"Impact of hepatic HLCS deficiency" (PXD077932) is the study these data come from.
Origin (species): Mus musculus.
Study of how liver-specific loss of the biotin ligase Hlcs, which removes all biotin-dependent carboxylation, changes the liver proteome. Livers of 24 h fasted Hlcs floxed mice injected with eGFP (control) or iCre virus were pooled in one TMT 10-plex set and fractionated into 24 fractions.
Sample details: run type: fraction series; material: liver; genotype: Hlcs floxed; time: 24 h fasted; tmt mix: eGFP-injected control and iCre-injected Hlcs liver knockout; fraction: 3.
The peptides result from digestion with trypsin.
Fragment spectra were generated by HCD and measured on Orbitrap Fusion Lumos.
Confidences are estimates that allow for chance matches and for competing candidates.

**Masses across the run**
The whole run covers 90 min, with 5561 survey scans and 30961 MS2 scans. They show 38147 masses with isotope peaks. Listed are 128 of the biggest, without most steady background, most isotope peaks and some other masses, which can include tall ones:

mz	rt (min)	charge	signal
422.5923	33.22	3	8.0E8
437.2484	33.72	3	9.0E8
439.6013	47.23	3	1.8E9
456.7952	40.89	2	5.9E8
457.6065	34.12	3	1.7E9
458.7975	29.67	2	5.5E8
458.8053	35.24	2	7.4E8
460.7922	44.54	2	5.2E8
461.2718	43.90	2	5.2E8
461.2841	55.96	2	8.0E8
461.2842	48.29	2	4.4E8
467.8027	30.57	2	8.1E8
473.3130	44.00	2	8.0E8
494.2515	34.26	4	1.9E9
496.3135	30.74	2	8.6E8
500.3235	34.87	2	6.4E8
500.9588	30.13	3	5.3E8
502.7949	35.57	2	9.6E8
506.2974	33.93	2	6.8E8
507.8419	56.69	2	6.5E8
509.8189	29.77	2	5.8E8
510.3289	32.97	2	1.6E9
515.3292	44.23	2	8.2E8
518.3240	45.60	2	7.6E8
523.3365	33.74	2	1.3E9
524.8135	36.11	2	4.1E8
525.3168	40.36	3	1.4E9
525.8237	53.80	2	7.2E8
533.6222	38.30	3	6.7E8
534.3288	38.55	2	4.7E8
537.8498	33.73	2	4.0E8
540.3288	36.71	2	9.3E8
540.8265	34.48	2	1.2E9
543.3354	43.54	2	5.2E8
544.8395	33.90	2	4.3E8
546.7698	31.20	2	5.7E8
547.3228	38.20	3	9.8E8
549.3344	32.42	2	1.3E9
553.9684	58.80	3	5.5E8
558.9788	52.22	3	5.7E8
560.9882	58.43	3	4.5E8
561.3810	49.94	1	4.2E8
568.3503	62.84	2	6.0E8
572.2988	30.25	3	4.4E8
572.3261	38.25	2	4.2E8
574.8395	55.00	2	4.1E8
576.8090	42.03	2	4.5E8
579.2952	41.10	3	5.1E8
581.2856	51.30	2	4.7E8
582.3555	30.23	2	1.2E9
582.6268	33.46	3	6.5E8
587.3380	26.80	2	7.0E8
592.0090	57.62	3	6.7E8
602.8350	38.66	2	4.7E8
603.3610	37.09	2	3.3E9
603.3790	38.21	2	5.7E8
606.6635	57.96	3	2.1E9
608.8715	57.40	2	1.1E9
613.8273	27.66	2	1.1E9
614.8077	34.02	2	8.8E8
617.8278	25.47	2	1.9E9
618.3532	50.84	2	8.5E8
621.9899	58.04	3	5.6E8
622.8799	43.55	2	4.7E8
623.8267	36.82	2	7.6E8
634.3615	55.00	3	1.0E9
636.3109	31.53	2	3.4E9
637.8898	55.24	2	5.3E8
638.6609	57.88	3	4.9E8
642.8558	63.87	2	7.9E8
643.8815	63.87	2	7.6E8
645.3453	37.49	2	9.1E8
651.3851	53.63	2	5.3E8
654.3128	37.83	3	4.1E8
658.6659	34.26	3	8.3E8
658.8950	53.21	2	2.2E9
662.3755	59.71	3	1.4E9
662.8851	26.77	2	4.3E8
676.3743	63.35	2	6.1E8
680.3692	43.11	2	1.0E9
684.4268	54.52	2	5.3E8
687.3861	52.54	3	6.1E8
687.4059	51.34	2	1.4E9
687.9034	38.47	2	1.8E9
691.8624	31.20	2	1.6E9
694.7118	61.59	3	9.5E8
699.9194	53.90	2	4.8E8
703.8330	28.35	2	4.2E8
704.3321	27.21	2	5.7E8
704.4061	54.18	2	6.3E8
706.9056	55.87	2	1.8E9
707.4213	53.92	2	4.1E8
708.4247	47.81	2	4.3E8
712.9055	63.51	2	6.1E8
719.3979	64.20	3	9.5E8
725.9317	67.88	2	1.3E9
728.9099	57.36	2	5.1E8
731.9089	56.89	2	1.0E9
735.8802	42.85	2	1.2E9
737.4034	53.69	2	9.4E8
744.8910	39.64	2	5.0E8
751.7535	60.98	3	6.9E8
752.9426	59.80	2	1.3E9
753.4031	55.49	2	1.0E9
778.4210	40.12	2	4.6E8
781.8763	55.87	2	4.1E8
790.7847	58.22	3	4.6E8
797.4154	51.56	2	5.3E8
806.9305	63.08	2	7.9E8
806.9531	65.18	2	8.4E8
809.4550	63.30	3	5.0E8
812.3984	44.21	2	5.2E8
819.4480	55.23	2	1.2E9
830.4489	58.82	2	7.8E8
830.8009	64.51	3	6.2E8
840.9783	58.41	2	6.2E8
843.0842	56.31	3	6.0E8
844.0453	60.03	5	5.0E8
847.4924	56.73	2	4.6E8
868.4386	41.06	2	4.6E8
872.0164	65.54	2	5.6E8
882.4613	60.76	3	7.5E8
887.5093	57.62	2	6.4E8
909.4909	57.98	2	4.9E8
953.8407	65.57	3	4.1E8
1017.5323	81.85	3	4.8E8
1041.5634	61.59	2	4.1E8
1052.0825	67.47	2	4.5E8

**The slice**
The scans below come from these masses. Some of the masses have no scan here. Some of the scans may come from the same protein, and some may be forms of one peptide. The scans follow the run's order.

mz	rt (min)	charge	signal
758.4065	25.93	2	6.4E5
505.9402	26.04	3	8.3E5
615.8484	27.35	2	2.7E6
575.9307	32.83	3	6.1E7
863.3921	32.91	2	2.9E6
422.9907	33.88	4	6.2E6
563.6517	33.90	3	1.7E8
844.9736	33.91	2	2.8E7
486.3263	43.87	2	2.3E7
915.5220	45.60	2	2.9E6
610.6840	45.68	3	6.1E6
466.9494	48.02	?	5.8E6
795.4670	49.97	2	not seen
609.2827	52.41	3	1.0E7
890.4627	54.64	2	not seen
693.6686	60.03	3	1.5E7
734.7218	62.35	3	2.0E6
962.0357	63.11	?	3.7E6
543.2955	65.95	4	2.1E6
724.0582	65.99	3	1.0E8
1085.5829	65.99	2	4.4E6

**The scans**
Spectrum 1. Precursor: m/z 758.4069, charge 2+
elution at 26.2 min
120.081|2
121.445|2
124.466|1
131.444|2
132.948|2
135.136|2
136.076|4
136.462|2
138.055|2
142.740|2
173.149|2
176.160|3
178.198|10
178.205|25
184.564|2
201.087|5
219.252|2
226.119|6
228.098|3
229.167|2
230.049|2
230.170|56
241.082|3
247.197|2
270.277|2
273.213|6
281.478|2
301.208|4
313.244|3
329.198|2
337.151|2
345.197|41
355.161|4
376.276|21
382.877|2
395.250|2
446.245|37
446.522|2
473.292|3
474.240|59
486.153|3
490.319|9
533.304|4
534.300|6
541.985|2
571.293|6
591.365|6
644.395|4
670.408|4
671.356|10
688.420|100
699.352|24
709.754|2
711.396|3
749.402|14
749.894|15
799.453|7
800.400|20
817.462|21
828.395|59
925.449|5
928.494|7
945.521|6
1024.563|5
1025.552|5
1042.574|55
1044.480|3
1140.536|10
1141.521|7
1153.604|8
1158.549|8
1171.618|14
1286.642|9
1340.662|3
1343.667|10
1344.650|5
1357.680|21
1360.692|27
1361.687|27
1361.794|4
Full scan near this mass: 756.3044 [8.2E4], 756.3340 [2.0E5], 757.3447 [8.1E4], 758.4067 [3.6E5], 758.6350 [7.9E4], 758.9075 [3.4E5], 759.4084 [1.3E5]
Best hit: [+229.1629]-DEPQEPTNK[+229.1629] (near certain, 99%)
Assignments: 226.119 int(PQ); 230.170 whole tag; 337.151 int(EPQ-18); 345.197 b1; 355.161 int(EPQ); 376.276 y1; 446.245 a2; 473.292 y2-17; 474.240 b2; 490.319 y2; 571.293 b3; 591.365 y3; 670.408 y4-18; 671.356 a4; 688.420 y4; 699.352 b4; 749.402 precursor-18^2+; 749.894 precursor-17^2+; 799.453 y5-18; 800.400 a5; 817.462 y5; 828.395 b5; 925.449 b6; 928.494 y6-17; 945.521 y6; 1024.563 y7-18; 1025.552 y7-17; 1042.574 y7; 1140.536 b8; 1153.604 y8-18; 1171.618 y8

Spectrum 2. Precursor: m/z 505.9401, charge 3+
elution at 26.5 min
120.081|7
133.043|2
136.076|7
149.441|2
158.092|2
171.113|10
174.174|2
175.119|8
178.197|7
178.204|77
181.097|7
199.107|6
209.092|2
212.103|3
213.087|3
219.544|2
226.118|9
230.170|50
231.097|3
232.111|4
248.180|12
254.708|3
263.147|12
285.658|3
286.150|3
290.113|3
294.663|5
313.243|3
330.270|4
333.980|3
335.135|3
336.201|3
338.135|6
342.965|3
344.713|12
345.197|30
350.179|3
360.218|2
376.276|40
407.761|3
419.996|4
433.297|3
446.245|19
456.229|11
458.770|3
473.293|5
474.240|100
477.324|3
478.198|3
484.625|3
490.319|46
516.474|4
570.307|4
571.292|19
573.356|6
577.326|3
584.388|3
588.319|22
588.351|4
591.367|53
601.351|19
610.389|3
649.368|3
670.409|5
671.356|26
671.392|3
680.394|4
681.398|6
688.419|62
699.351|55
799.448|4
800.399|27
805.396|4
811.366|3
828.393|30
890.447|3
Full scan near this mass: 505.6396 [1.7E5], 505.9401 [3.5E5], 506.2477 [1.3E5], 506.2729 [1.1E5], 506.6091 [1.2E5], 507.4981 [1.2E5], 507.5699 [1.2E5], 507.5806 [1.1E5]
Same neutral mass as scan 1, in a different charge state and at about the same time. Recurring here: scan 1's b2, b3, b4, b5, y1, y2, y3 and y4.
Best hit: [+229.1629]-DEPQEPTNK[+229.1629] (near certain, 99%)
Assignments: 171.113 int(PT-28); 181.097 int(PT-18); 199.107 int(PT); 226.118 int(PQ); 230.170 whole tag; 336.201 y4-17^2+; 344.713 y4^2+; 345.197 b1; 376.276 y1; 446.245 a2; 456.229 b2-18; 473.293 y2-17; 474.240 b2; 490.319 y2; 571.292 b3; 573.356 y3-18; 591.367 y3; 670.409 y4-18; 671.356 a4; 671.392 y4-17; 688.419 y4; 699.351 b4; 799.448 y5-18; 800.399 a5; 811.366 b5-17; 828.393 b5

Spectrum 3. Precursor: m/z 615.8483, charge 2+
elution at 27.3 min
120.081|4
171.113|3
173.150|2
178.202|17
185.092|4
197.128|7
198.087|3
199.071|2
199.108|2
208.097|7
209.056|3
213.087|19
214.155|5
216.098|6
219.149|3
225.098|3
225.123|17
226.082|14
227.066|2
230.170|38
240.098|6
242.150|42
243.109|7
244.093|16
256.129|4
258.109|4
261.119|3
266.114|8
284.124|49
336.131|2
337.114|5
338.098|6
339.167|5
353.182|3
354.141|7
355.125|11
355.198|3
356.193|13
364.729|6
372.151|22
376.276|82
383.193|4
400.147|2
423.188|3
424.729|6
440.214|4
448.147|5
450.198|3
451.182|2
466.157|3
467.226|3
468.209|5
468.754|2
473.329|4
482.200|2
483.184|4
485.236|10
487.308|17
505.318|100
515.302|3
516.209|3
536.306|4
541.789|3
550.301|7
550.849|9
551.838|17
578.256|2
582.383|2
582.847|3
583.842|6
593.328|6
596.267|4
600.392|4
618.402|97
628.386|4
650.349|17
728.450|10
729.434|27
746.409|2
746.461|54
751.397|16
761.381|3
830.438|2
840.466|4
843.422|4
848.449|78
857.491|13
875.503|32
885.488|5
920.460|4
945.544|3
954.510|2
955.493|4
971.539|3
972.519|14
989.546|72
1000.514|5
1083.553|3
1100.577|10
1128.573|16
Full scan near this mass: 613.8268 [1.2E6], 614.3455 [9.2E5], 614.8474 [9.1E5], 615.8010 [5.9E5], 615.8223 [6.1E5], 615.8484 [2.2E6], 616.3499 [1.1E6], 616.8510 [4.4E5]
Best hit: LQNEQLEK[+229.1629] (near certain, 99%)
Assignments: 214.155 a2; 216.098 int(NE-28); 225.123 b2-17; 226.082 int(NE-18); 230.170 whole tag; 240.098 int(EQ-18); 242.150 b2; 243.109 int(QN); 244.093 int(NE); 258.109 int(EQ); 339.167 b3-17; 354.141 int(QNE-18); 356.193 b3; 364.729 y4-18^2+; 372.151 int(QNE); 376.276 y1; 467.226 b4-18; 468.209 b4-17; 485.236 b4; 487.308 y2-18; 505.318 y2; 550.301 y7-18^2+; 596.267 b5-17; 600.392 y3-18; 618.402 y3; 728.450 y4-18; 729.434 y4-17; 746.461 y4; 857.491 y5-18; 875.503 y5; 971.539 y6-18; 972.519 y6-17; 989.546 y6; 1100.577 y7-17

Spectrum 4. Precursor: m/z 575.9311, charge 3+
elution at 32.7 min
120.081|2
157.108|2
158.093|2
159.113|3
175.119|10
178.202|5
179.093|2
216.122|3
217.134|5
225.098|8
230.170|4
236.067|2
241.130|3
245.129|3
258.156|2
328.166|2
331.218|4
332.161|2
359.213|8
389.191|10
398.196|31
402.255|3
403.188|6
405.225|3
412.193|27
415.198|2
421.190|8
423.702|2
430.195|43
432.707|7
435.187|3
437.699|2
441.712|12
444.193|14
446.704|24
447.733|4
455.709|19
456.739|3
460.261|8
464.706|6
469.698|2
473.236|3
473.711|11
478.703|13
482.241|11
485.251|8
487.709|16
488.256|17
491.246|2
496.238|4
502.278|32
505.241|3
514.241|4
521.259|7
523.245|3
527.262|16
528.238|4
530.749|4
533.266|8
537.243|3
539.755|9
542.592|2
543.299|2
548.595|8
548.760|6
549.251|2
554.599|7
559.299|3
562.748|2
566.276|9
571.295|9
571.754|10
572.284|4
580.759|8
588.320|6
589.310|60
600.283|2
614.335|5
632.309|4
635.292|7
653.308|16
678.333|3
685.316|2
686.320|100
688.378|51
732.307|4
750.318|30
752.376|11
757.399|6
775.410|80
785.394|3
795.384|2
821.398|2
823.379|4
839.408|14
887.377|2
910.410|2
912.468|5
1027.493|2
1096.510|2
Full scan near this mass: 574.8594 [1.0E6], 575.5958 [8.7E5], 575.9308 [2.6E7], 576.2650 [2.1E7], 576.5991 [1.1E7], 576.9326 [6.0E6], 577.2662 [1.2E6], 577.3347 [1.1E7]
Best hit: [+229.1629]-EEM[+15.9949]DHSVSPFM[+15.9949]R (near certain, 99%)
Assignments: 120.081 Imm-F; 157.108 y1-18; 158.093 y1-17; 175.119 y1; 230.170 whole tag; 258.156 y2-64; 331.218 a1; 332.161 int(SPF); 359.213 b1; 405.225 y3-64; 435.187 b5-18^2+; 444.193 b5^2+; 460.261 a2; 478.703 b6-18^2+; 487.709 b6^2+; 488.256 b2; 502.278 y4-64; 528.238 b7-18^2+; 537.243 b7^2+; 549.251 y4-17; 554.599 precursor-64^3+; 566.276 y4; 571.295 b3-64; 571.754 b8-18^2+; 580.759 b8^2+; 589.310 y5-64; 635.292 b3; 653.308 y5; 686.320 b4-64; 688.378 y6-64; 732.307 b4-18; 750.318 b4; 752.376 y6; 775.410 y7-64; 821.398 y7-18; 823.379 b5-64; 839.408 y7; 887.377 b5; 910.410 b6-64; 912.468 y8-64; 1027.493 y9-64; 1096.510 b8-64

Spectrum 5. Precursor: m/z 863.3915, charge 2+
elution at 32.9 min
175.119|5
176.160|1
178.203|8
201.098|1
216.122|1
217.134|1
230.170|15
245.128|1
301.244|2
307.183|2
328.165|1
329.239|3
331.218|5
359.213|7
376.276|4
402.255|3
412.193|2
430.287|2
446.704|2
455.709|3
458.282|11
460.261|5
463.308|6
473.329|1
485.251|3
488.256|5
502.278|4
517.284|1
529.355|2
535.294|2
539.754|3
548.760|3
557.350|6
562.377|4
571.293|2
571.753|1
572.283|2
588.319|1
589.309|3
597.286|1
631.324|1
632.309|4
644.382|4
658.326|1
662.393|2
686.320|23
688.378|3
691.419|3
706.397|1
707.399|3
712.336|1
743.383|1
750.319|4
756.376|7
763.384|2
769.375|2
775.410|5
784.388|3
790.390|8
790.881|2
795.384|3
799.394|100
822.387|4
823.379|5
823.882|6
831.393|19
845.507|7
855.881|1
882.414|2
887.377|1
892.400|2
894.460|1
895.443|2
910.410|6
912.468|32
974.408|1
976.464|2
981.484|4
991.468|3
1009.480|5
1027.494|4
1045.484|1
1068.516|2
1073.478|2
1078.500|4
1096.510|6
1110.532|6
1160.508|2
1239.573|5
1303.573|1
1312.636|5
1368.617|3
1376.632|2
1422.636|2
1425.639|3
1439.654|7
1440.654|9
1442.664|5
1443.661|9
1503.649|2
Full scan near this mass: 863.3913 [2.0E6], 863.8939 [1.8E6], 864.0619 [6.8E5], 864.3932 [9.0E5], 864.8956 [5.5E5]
The same neutral mass as scan 4, in a different charge state and at about the same time. Shared peaks include scan 4's b1, b2, b4, b5 and y1.
Best hit: [+229.1629]-EEM[+15.9949]DHSVSPFM[+15.9949]R (very likely, 90%)
Assignments: 175.119 y1; 230.170 whole tag; 331.218 a1; 359.213 b1; 460.261 a2; 488.256 b2; 502.278 y4-64; 571.293 b3-64; 571.753 b8-18^2+; 589.309 y5-64; 686.320 b4-64; 688.378 y6-64; 750.319 b4; 775.410 y7-64; 822.387 y7-17; 823.379 b5-64; 831.393 precursor-64^2+; 887.377 b5; 910.410 b6-64; 912.468 y8-64; 974.408 b6; 976.464 y8; 1009.480 b7-64; 1027.494 y9-64; 1045.484 a7; 1073.478 b7; 1096.510 b8-64; 1160.508 b8; 1303.573 y11-64

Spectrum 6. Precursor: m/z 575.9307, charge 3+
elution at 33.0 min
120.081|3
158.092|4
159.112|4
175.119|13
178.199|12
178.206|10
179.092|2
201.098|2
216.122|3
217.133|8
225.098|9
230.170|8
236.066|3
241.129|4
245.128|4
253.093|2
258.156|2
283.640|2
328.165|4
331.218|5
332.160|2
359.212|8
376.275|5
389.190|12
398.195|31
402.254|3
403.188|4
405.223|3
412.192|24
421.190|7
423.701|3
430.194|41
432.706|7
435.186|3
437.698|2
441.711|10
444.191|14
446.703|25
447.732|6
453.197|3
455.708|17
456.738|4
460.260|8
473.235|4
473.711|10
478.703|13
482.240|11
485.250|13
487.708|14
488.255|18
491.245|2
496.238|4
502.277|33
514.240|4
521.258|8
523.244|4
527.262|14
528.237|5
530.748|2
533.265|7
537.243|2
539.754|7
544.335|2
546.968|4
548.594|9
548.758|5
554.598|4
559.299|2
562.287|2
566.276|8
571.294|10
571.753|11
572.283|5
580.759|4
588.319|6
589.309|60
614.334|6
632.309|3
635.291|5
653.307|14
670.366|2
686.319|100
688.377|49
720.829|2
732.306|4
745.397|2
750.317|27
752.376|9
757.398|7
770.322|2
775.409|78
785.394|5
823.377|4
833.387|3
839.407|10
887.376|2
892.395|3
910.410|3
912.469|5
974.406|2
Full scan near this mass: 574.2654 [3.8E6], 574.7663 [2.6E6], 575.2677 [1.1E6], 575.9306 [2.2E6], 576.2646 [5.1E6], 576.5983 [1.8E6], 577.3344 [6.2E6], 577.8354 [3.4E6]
The same precursor as scan 4 and at about the same time. Shared peaks include scan 4's b6^2+, b7^2+, b8^2+, y1, y4, y5, y6 and y7.
Best hit: [+229.1629]-EEM[+15.9949]DHSVSPFM[+15.9949]R (near certain, 99%)
Assignments: 120.081 Imm-F; 158.092 y1-17; 175.119 y1; 230.170 whole tag; 258.156 y2-64; 283.640 y4^2+; 331.218 a1; 332.160 int(SPF); 359.212 b1; 405.223 y3-64; 435.186 b5-18^2+; 444.191 b5^2+; 460.260 a2; 478.703 b6-18^2+; 487.708 b6^2+; 488.255 b2; 502.277 y4-64; 528.237 b7-18^2+; 537.243 b7^2+; 554.598 precursor-64^3+; 566.276 y4; 571.294 b3-64; 571.753 b8-18^2+; 580.759 b8^2+; 589.309 y5-64; 635.291 b3; 653.307 y5; 686.319 b4-64; 688.377 y6-64; 732.306 b4-18; 750.317 b4; 752.376 y6; 775.409 y7-64; 823.377 b5-64; 839.407 y7; 887.376 b5; 910.410 b6-64; 912.469 y8-64; 974.406 b6

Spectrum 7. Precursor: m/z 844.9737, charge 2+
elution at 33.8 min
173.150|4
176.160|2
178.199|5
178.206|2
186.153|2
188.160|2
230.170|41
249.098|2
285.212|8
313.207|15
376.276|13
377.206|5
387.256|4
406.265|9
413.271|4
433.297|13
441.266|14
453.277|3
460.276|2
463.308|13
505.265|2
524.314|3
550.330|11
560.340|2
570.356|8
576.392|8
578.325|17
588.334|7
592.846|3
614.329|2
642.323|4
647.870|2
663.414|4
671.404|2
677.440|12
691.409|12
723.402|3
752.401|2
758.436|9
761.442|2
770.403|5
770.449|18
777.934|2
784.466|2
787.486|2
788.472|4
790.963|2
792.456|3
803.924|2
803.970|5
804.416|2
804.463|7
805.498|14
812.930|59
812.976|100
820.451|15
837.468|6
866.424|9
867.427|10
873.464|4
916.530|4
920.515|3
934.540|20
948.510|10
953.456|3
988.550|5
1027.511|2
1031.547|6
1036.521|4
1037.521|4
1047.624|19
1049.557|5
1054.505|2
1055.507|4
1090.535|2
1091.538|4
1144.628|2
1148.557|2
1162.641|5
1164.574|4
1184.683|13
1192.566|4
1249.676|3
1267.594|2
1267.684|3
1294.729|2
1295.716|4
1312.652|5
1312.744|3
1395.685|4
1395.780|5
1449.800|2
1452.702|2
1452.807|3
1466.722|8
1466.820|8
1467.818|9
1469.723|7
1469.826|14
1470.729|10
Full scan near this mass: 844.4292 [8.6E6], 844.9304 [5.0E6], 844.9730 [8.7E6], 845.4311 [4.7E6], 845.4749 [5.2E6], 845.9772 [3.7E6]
Best hit: [+229.1629]-M[+15.9949]QHLEQTLSK[+229.1629] (near certain, 99%)
Assignments: 230.170 whole tag; 376.276 y1; 377.206 b1; 441.266 b2-64; 463.308 y2; 505.265 b2; 524.314 y7^2+; 576.392 y3; 578.325 b3-64; 592.846 y8^2+; 614.329 a3; 642.323 b3; 647.870 y9-18^2+; 677.440 y4; 691.409 b4-64; 787.486 y5-18; 788.472 y5-17; 805.498 y5; 812.976 precursor-64^2+; 820.451 b5-64; 867.427 b5-17; 916.530 y6-18; 934.540 y6; 948.510 b6-64; 1047.624 y7; 1049.557 b7-64; 1162.641 b8-64; 1184.683 y8; 1249.676 b9-64; 1294.729 y9-18; 1295.716 y9-17; 1312.744 y9

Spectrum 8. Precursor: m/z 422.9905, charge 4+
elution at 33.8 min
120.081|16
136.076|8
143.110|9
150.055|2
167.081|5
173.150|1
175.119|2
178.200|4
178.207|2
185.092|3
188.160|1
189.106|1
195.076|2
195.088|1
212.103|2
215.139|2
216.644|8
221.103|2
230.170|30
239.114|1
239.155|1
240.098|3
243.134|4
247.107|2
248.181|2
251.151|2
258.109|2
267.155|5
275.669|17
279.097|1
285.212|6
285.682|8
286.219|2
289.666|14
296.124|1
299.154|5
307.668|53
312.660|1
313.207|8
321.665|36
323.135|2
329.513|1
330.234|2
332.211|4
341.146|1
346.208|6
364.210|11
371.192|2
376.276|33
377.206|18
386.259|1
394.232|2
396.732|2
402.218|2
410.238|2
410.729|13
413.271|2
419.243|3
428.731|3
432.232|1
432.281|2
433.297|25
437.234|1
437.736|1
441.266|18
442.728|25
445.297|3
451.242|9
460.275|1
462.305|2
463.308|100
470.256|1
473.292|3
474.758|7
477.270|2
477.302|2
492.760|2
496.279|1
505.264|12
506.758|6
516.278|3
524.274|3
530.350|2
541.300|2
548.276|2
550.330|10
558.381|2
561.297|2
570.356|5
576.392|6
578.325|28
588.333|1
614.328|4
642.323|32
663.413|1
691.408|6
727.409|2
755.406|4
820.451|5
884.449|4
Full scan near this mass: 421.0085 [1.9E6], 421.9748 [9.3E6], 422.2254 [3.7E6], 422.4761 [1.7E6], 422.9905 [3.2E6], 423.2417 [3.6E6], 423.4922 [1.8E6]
Same neutral mass as scan 7, at another charge and at about the same time. Shared peaks include scan 7's b1, b2, b3, y1, y2 and y3.
Best hit: [+229.1629]-M[+15.9949]QHLEQTLSK[+229.1629] (near certain, 99%)
Assignments: 230.170 whole tag; 312.660 b3-18^2+; 321.665 b3^2+; 371.192 int(LEQ); 376.276 y1; 377.206 b1; 441.266 b2-64; 442.728 b5^2+; 445.297 y2-18; 463.308 y2; 477.270 a2; 505.264 b2; 506.758 b6^2+; 548.276 b7-18^2+; 558.381 y3-18; 576.392 y3; 578.325 b3-64; 614.328 a3; 642.323 b3; 691.408 b4-64; 727.409 a4; 755.406 b4; 820.451 b5-64; 884.449 b5

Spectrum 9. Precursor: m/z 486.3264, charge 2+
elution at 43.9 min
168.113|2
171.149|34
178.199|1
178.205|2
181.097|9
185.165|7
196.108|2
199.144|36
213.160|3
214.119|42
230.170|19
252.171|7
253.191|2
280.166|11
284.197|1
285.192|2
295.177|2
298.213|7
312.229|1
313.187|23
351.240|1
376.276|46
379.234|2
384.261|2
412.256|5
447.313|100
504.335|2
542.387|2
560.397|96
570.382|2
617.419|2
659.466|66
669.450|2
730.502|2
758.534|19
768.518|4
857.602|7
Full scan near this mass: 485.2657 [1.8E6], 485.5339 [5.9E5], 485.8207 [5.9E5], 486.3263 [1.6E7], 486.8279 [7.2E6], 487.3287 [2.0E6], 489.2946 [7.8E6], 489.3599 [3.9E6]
Best hit: GLALGIAK[+229.1629] (near certain, 98%)
Assignments: 230.170 whole tag; 284.197 int(LGI); 298.213 int(LAL); 376.276 y1; 384.261 a5; 412.256 b5; 447.313 y2; 542.387 y3-18; 560.397 y3; 617.419 y4; 730.502 y5

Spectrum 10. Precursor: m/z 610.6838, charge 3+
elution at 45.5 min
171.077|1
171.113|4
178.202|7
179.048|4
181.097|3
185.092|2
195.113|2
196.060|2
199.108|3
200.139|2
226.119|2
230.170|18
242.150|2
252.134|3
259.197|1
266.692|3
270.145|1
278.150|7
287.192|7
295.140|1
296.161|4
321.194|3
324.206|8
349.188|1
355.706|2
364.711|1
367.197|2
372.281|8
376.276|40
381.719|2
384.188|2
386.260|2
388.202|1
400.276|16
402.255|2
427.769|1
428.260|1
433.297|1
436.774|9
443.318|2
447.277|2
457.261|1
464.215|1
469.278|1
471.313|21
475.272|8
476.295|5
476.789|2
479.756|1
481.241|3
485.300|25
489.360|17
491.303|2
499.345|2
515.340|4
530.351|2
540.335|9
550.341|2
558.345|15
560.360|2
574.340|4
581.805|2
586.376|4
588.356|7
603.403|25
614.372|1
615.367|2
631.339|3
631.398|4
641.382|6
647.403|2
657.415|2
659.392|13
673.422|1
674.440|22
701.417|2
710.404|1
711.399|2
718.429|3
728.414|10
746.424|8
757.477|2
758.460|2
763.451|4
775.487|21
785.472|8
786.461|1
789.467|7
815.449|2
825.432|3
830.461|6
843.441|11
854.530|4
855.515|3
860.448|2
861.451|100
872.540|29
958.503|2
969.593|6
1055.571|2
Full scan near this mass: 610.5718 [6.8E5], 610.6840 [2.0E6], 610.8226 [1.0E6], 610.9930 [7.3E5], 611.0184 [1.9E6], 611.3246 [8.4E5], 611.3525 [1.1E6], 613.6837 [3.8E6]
Best hit: [+229.1629]-GIASTSDPPTANIK[+229.1629] (near certain, 99%)
Assignments: 171.113 int(PT-28); 181.097 int(PT-18); 195.113 int(PP); 199.108 int(PT); 230.170 whole tag; 252.134 int(PTA-18); 259.197 a1; 270.145 int(PTA); 278.150 int(PPT-18); 287.192 b1; 296.161 int(PPT); 367.197 int(PPTA); 372.281 a2; 376.276 y1; 384.188 int(PTAN); 400.276 b2; 427.769 y6-18^2+; 428.260 y6-17^2+; 436.774 y6^2+; 443.318 a3; 471.313 b3; 476.295 y7-18^2+; 476.789 y7-17^2+; 481.241 int(PPTAN); 485.300 y7^2+; 489.360 y2; 530.351 a4; 540.335 b4-18; 558.345 b4; 586.376 y3-17; 603.403 y3; 631.398 a5; 641.382 b5-18; 657.415 y4-17; 659.392 b5; 674.440 y4; 718.429 a6; 728.414 b6-18; 746.424 b6; 757.477 y5-18; 758.460 y5-17; 775.487 y5; 843.441 b7-18; 854.530 y6-18; 855.515 y6-17; 861.451 b7; 872.540 y6; 958.503 b8; 969.593 y7

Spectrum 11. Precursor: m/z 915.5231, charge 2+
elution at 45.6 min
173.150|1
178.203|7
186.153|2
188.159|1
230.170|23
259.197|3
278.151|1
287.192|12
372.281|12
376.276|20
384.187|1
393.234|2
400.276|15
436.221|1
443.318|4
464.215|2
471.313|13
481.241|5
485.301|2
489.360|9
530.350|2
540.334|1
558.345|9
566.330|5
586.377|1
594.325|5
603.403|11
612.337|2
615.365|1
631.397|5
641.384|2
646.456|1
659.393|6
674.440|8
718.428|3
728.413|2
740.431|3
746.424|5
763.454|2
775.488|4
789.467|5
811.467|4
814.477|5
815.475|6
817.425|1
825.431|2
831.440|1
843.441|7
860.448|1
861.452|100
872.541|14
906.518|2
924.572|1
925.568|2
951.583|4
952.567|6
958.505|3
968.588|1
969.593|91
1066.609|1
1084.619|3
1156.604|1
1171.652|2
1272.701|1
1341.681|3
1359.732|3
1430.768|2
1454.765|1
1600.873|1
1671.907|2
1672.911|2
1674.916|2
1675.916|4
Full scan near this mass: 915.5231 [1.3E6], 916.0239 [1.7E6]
Same neutral mass as scan 10, at another charge and at about the same time. The peaks in common include scan 10's y1, y2, y3, y4, y5, y6, y7 and y7^2+.
Best hit: [+229.1629]-GIASTSDPPTANIK[+229.1629] (near certain, 99%)
Assignments: 230.170 whole tag; 259.197 a1; 287.192 b1; 372.281 a2; 376.276 y1; 384.187 int(PTAN); 400.276 b2; 443.318 a3; 471.313 b3; 481.241 int(PPTAN); 485.301 y7^2+; 489.360 y2; 530.350 a4; 540.334 b4-18; 558.345 b4; 586.377 y3-17; 594.325 int(PPTANI); 603.403 y3; 631.397 a5; 641.384 b5-18; 659.393 b5; 674.440 y4; 718.428 a6; 728.413 b6-18; 746.424 b6; 775.488 y5; 843.441 b7-18; 861.452 b7; 872.541 y6; 906.518 precursor-18^2+; 951.583 y7-18; 952.567 y7-17; 958.505 b8; 969.593 y7; 1066.609 y8-18; 1084.619 y8; 1156.604 b10; 1171.652 y9; 1272.701 y10; 1341.681 b12; 1359.732 y11; 1430.768 y12; 1454.765 b13

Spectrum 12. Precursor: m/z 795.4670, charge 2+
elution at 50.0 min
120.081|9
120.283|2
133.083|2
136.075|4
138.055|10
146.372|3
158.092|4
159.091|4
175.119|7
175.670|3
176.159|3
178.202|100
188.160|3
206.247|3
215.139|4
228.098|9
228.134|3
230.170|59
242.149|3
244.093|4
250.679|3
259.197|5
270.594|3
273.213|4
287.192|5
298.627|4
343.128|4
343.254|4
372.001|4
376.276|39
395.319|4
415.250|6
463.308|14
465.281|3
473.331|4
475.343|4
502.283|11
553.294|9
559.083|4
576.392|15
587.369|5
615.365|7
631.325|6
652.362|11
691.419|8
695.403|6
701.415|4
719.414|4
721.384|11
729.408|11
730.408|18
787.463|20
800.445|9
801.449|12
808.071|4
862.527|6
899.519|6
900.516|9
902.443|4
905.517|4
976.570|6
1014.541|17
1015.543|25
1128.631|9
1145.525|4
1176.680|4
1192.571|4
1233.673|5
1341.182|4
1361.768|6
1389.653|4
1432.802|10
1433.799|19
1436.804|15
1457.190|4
Best hit: [+229.1629]-GQSLNAVDISK[+229.1629] (near certain, 99%)
Assignments: 230.170 whole tag; 259.197 a1; 287.192 b1; 376.276 y1; 415.250 b2; 463.308 y2; 502.283 b3; 576.392 y3; 587.369 a4; 615.365 b4; 691.419 y4; 701.415 a5; 729.408 b5; 800.445 b6; 899.519 b7; 1014.541 b8

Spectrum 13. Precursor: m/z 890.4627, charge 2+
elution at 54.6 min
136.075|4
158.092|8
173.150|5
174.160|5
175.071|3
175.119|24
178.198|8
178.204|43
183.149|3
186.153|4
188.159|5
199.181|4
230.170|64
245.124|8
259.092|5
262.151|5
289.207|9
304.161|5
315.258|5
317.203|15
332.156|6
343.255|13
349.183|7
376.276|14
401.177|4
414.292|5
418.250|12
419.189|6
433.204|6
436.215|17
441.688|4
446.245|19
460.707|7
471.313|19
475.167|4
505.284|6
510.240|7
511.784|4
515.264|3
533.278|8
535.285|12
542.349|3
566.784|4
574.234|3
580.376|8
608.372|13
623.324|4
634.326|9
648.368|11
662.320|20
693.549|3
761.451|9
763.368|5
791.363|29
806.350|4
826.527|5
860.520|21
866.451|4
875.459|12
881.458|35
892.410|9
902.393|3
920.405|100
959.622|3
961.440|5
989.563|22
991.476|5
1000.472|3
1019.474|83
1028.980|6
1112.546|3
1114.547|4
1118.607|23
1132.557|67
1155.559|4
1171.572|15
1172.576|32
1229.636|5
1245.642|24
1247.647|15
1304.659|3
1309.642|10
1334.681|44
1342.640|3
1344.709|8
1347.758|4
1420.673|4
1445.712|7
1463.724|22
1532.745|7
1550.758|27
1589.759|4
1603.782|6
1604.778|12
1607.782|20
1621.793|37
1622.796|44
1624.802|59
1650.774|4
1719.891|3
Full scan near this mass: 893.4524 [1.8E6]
Best hit: [+229.1629]-SESEEEVLLVSSSR (near certain, 99%)
Assignments: 158.092 y1-17; 175.071 int(SS); 175.119 y1; 230.170 whole tag; 245.124 y2-17; 259.092 int(EE); 262.151 y2; 289.207 a1; 317.203 b1; 332.156 y3-17; 349.183 y3; 418.250 a2; 419.189 y4-17; 436.215 y4; 446.245 b2; 475.167 int(ESEE); 505.284 a3; 515.264 b3-18; 533.278 b3; 535.285 y5; 634.326 a4; 648.368 y6; 662.320 b4; 761.451 y7; 763.368 a5; 791.363 b5; 860.520 y8; 881.458 precursor-18^2+; 892.410 a6; 902.393 b6-18; 920.405 b6; 989.563 y9; 991.476 a7; 1019.474 b7; 1114.547 b8-18; 1118.607 y10; 1132.557 b8; 1229.636 y11-18; 1245.642 b9; 1247.647 y11; 1334.681 y12; 1344.709 b10; 1445.712 y13-18; 1463.724 y13

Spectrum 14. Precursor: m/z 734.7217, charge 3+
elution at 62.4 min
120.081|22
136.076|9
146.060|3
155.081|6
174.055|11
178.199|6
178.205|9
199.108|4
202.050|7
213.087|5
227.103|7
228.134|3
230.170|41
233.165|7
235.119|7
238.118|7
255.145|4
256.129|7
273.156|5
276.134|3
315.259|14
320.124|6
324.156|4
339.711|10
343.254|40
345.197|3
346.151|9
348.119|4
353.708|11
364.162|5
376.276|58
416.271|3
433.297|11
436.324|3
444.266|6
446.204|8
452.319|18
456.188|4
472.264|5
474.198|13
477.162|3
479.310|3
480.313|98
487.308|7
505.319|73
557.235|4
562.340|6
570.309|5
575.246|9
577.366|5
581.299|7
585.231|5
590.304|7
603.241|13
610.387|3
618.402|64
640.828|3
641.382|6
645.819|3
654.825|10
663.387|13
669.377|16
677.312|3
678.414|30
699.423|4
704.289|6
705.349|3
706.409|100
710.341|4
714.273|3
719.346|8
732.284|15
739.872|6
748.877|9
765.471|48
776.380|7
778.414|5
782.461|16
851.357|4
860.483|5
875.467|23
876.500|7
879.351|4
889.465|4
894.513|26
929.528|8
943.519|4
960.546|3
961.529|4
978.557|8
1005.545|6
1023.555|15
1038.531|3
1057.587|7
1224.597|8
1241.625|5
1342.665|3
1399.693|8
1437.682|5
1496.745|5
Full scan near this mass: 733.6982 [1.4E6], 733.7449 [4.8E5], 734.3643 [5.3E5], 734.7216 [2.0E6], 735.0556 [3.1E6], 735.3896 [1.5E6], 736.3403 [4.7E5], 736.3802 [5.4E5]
Best hit: [+229.1629]-IHPEPGTW[+31.9898]EEFLEK[+229.1629] (very likely, 90%)
Assignments: 120.081 Imm-F; 155.081 int(PG); 199.108 int(PE-28); 227.103 int(PE); 230.170 whole tag; 235.119 int(HP); 238.118 int(PGT-18); 256.129 int(PGT); 315.259 a1; 320.124 int(TW[+31.9898]); 324.156 int(PEP); 343.254 b1; 346.151 int(HPE-18); 348.119 int(W[+31.9898]E); 353.708 b4^2+; 364.162 int(HPE); 376.276 y1; 452.319 a2; 472.264 b7-18^2+; 474.198 int(PGTW[+31.9898]); 477.162 int(W[+31.9898]EE); 480.313 b2; 487.308 y2-18; 505.319 y2; 577.366 b3; 581.299 b8-18^2+; 590.304 b8^2+; 603.241 int(PGTW[+31.9898]E); 618.402 y3; 645.819 b9-18^2+; 654.825 b9^2+; 678.414 a4; 706.409 b4; 710.341 b10-18^2+; 719.346 b10^2+; 732.284 int(PGTW[+31.9898]EE); 739.872 y10-18^2+; 748.877 y10^2+; 765.471 y4; 860.483 b6; 876.500 y5-18; 894.513 y5; 943.519 b7-18; 961.529 b7; 1005.545 y6-18; 1023.555 y6; 1224.597 y7-17; 1241.625 y7; 1342.665 y8; 1399.693 y9; 1437.682 b10; 1496.745 y10

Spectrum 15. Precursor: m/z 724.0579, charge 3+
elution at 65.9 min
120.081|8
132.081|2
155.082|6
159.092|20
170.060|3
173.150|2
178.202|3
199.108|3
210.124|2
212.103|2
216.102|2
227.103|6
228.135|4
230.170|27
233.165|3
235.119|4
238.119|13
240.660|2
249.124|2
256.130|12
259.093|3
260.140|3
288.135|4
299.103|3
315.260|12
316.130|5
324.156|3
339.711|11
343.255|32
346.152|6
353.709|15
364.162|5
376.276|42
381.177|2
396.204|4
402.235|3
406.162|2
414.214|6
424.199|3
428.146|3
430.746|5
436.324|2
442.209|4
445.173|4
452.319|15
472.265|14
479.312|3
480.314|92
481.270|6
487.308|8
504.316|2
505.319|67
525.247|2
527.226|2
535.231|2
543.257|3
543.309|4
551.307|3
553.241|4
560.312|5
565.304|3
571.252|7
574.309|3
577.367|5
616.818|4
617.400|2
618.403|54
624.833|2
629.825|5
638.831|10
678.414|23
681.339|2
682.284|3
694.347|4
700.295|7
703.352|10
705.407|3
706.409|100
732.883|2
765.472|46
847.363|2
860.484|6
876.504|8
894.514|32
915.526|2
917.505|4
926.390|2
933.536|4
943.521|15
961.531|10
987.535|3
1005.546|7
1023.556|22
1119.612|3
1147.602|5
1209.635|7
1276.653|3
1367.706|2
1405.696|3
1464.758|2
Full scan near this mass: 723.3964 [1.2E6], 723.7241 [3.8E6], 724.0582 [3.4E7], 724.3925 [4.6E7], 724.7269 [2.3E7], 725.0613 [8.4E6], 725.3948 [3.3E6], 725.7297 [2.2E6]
Compared with scan 14, this peptide measures about 31.99 Da lighter. The peaks in common include scan 14's b6, b7, y1, y2, y3, y4, y5 and y6. Shifted by that mass, divided by the ion's charge: scan 14's b8^2+ to 574.309, b9^2+ to 638.831, b10 to 1405.696, b10^2+ to 703.352, y7 to 1209.635.
Best hit: [+229.1629]-IHPEPGTWEEFLEK[+229.1629] (near certain, 99%)
Assignments: 120.081 Imm-F; 155.082 int(PG); 159.092 Imm-W; 199.108 int(PE-28); 227.103 int(PE); 230.170 whole tag; 235.119 int(HP); 238.119 int(PGT-18); 240.660 b2^2+; 256.130 int(PGT); 259.093 int(EE); 260.140 int(TW-28); 288.135 int(TW); 315.260 a1; 316.130 int(WE); 324.156 int(PEP); 343.255 b1; 346.152 int(HPE-18); 353.709 b4^2+; 364.162 int(HPE); 376.276 y1; 381.177 int(PEPG); 402.235 b5^2+; 406.162 int(EEF); 430.746 b6^2+; 442.209 int(PGTW); 445.173 int(WEE); 452.319 a2; 472.265 b7-18^2+; 480.314 b2; 481.270 b7^2+; 487.308 y2-18; 505.319 y2; 565.304 b8-18^2+; 571.252 int(PGTWE); 574.309 b8^2+; 577.367 b3; 618.403 y3; 629.825 b9-18^2+; 638.831 b9^2+; 678.414 a4; 694.347 b10-18^2+; 700.295 int(PGTWEE); 703.352 b10^2+; 706.409 b4; 732.883 y10^2+; 765.472 y4; 860.484 b6; 876.504 y5-18; 894.514 y5; 933.536 a7; 943.521 b7-18; 961.531 b7; 1005.546 y6-18; 1023.556 y6; 1119.612 a8; 1147.602 b8; 1209.635 y7; 1276.653 b9; 1367.706 y9; 1405.696 b10; 1464.758 y10

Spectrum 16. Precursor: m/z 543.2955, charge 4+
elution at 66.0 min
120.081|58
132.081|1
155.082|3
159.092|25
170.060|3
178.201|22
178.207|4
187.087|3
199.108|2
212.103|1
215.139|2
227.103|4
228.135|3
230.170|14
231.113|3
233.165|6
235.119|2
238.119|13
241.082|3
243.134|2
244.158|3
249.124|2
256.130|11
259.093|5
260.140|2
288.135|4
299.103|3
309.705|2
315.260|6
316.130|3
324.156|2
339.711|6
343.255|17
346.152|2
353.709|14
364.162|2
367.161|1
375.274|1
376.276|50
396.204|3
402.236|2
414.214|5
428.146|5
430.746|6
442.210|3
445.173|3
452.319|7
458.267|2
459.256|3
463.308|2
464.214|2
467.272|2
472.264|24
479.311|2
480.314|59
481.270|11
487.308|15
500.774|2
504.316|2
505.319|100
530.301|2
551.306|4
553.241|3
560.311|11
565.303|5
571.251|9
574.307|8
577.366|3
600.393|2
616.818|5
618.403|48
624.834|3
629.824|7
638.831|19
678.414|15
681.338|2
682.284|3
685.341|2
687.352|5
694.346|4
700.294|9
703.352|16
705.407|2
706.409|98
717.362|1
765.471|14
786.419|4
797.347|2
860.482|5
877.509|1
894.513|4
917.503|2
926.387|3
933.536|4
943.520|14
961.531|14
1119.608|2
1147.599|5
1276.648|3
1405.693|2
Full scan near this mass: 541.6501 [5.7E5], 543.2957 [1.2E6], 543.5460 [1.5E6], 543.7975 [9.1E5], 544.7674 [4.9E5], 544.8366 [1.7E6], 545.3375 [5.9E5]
Same neutral mass as scan 15, at another charge and at about the same time. Shared peaks include that scan's b9^2+, b10, b10^2+, y1, y2, y3, y4 and y5.
Best hit: [+229.1629]-IHPEPGTWEEFLEK[+229.1629] (near certain, 99%)
Assignments: 120.081 Imm-F; 155.082 int(PG); 159.092 Imm-W; 199.108 int(PE-28); 215.139 int(LE-28); 227.103 int(PE); 230.170 whole tag; 235.119 int(HP); 238.119 int(PGT-18); 241.082 int(EE-18); 243.134 int(LE); 244.158 y2-18^2+; 256.130 int(PGT); 259.093 int(EE); 260.140 int(TW-28); 288.135 int(TW); 309.705 y3^2+; 315.260 a1; 316.130 int(WE); 324.156 int(PEP); 343.255 b1; 346.152 int(HPE-18); 353.709 b4^2+; 364.162 int(HPE); 376.276 y1; 402.236 b5^2+; 430.746 b6^2+; 442.210 int(PGTW); 445.173 int(WEE); 452.319 a2; 472.264 b7-18^2+; 480.314 b2; 481.270 b7^2+; 487.308 y2-18; 505.319 y2; 565.303 b8-18^2+; 571.251 int(PGTWE); 574.307 b8^2+; 577.366 b3; 600.393 y3-18; 618.403 y3; 629.824 b9-18^2+; 638.831 b9^2+; 678.414 a4; 694.346 b10-18^2+; 700.294 int(PGTWEE); 703.352 b10^2+; 706.409 b4; 765.471 y4; 860.482 b6; 894.513 y5; 933.536 a7; 943.520 b7-18; 961.531 b7; 1276.648 b9; 1405.693 b10

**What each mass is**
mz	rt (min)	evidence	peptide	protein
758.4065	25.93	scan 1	[+229.1629]-DEPQEPTNK[+229.1629]	Tpr
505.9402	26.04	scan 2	[+229.1629]-DEPQEPTNK[+229.1629]	Tpr
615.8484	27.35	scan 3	LQNEQLEK[+229.1629]	Tpr
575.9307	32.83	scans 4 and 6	[+229.1629]-EEM[+15.9949]DHSVSPFM[+15.9949]R	Sult1d1
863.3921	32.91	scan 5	[+229.1629]-EEM[+15.9949]DHSVSPFM[+15.9949]R	Sult1d1
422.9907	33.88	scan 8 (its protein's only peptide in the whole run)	[+229.1629]-M[+15.9949]QHLEQTLSK[+229.1629]	Serpina1a (or a close relative) (rests on one peptide)
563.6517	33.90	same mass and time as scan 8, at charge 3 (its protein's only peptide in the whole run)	[+229.1629]-M[+15.9949]QHLEQTLSK[+229.1629]	Serpina1a (or a close relative) (rests on one peptide)
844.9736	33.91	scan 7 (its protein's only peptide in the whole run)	[+229.1629]-M[+15.9949]QHLEQTLSK[+229.1629]	Serpina1a (or a close relative) (rests on one peptide)
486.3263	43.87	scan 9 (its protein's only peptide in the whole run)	GLALGIAK[+229.1629]	Gss (rests on one peptide)
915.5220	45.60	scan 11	[+229.1629]-GIASTSDPPTANIK[+229.1629]	Tpr
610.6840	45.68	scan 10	[+229.1629]-GIASTSDPPTANIK[+229.1629]	Tpr
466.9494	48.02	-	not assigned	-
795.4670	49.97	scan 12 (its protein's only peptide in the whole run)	[+229.1629]-GQSLNAVDISK[+229.1629]	Farp2 (rests on one peptide)
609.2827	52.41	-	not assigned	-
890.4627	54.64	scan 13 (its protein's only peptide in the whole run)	[+229.1629]-SESEEEVLLVSSSR	Nudt3 (rests on one peptide)
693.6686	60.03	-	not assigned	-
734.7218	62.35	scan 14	[+229.1629]-IHPEPGTW[+31.9898]EEFLEK[+229.1629]	Sult1d1
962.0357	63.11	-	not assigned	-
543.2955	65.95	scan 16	[+229.1629]-IHPEPGTWEEFLEK[+229.1629]	Sult1d1
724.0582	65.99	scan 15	[+229.1629]-IHPEPGTWEEFLEK[+229.1629]	Sult1d1
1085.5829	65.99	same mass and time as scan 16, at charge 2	[+229.1629]-IHPEPGTWEEFLEK[+229.1629]	Sult1d1

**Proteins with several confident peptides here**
- Scans 1, 2, 3, 10 and 11: 3 peptides of Nucleoprotein TPR (Tpr, F6ZDS4). These scans cover residues 766-773, 1699-1707 and 1727-1740 of its 2431 residues.
- Scans 4, 5, 6, 14, 15 and 16: 2 peptides of Sulfotransferase 1 family member D1 (Sult1d1, Q3UZZ6). These scans cover residues 148-161 and 246-257 of its 295 residues.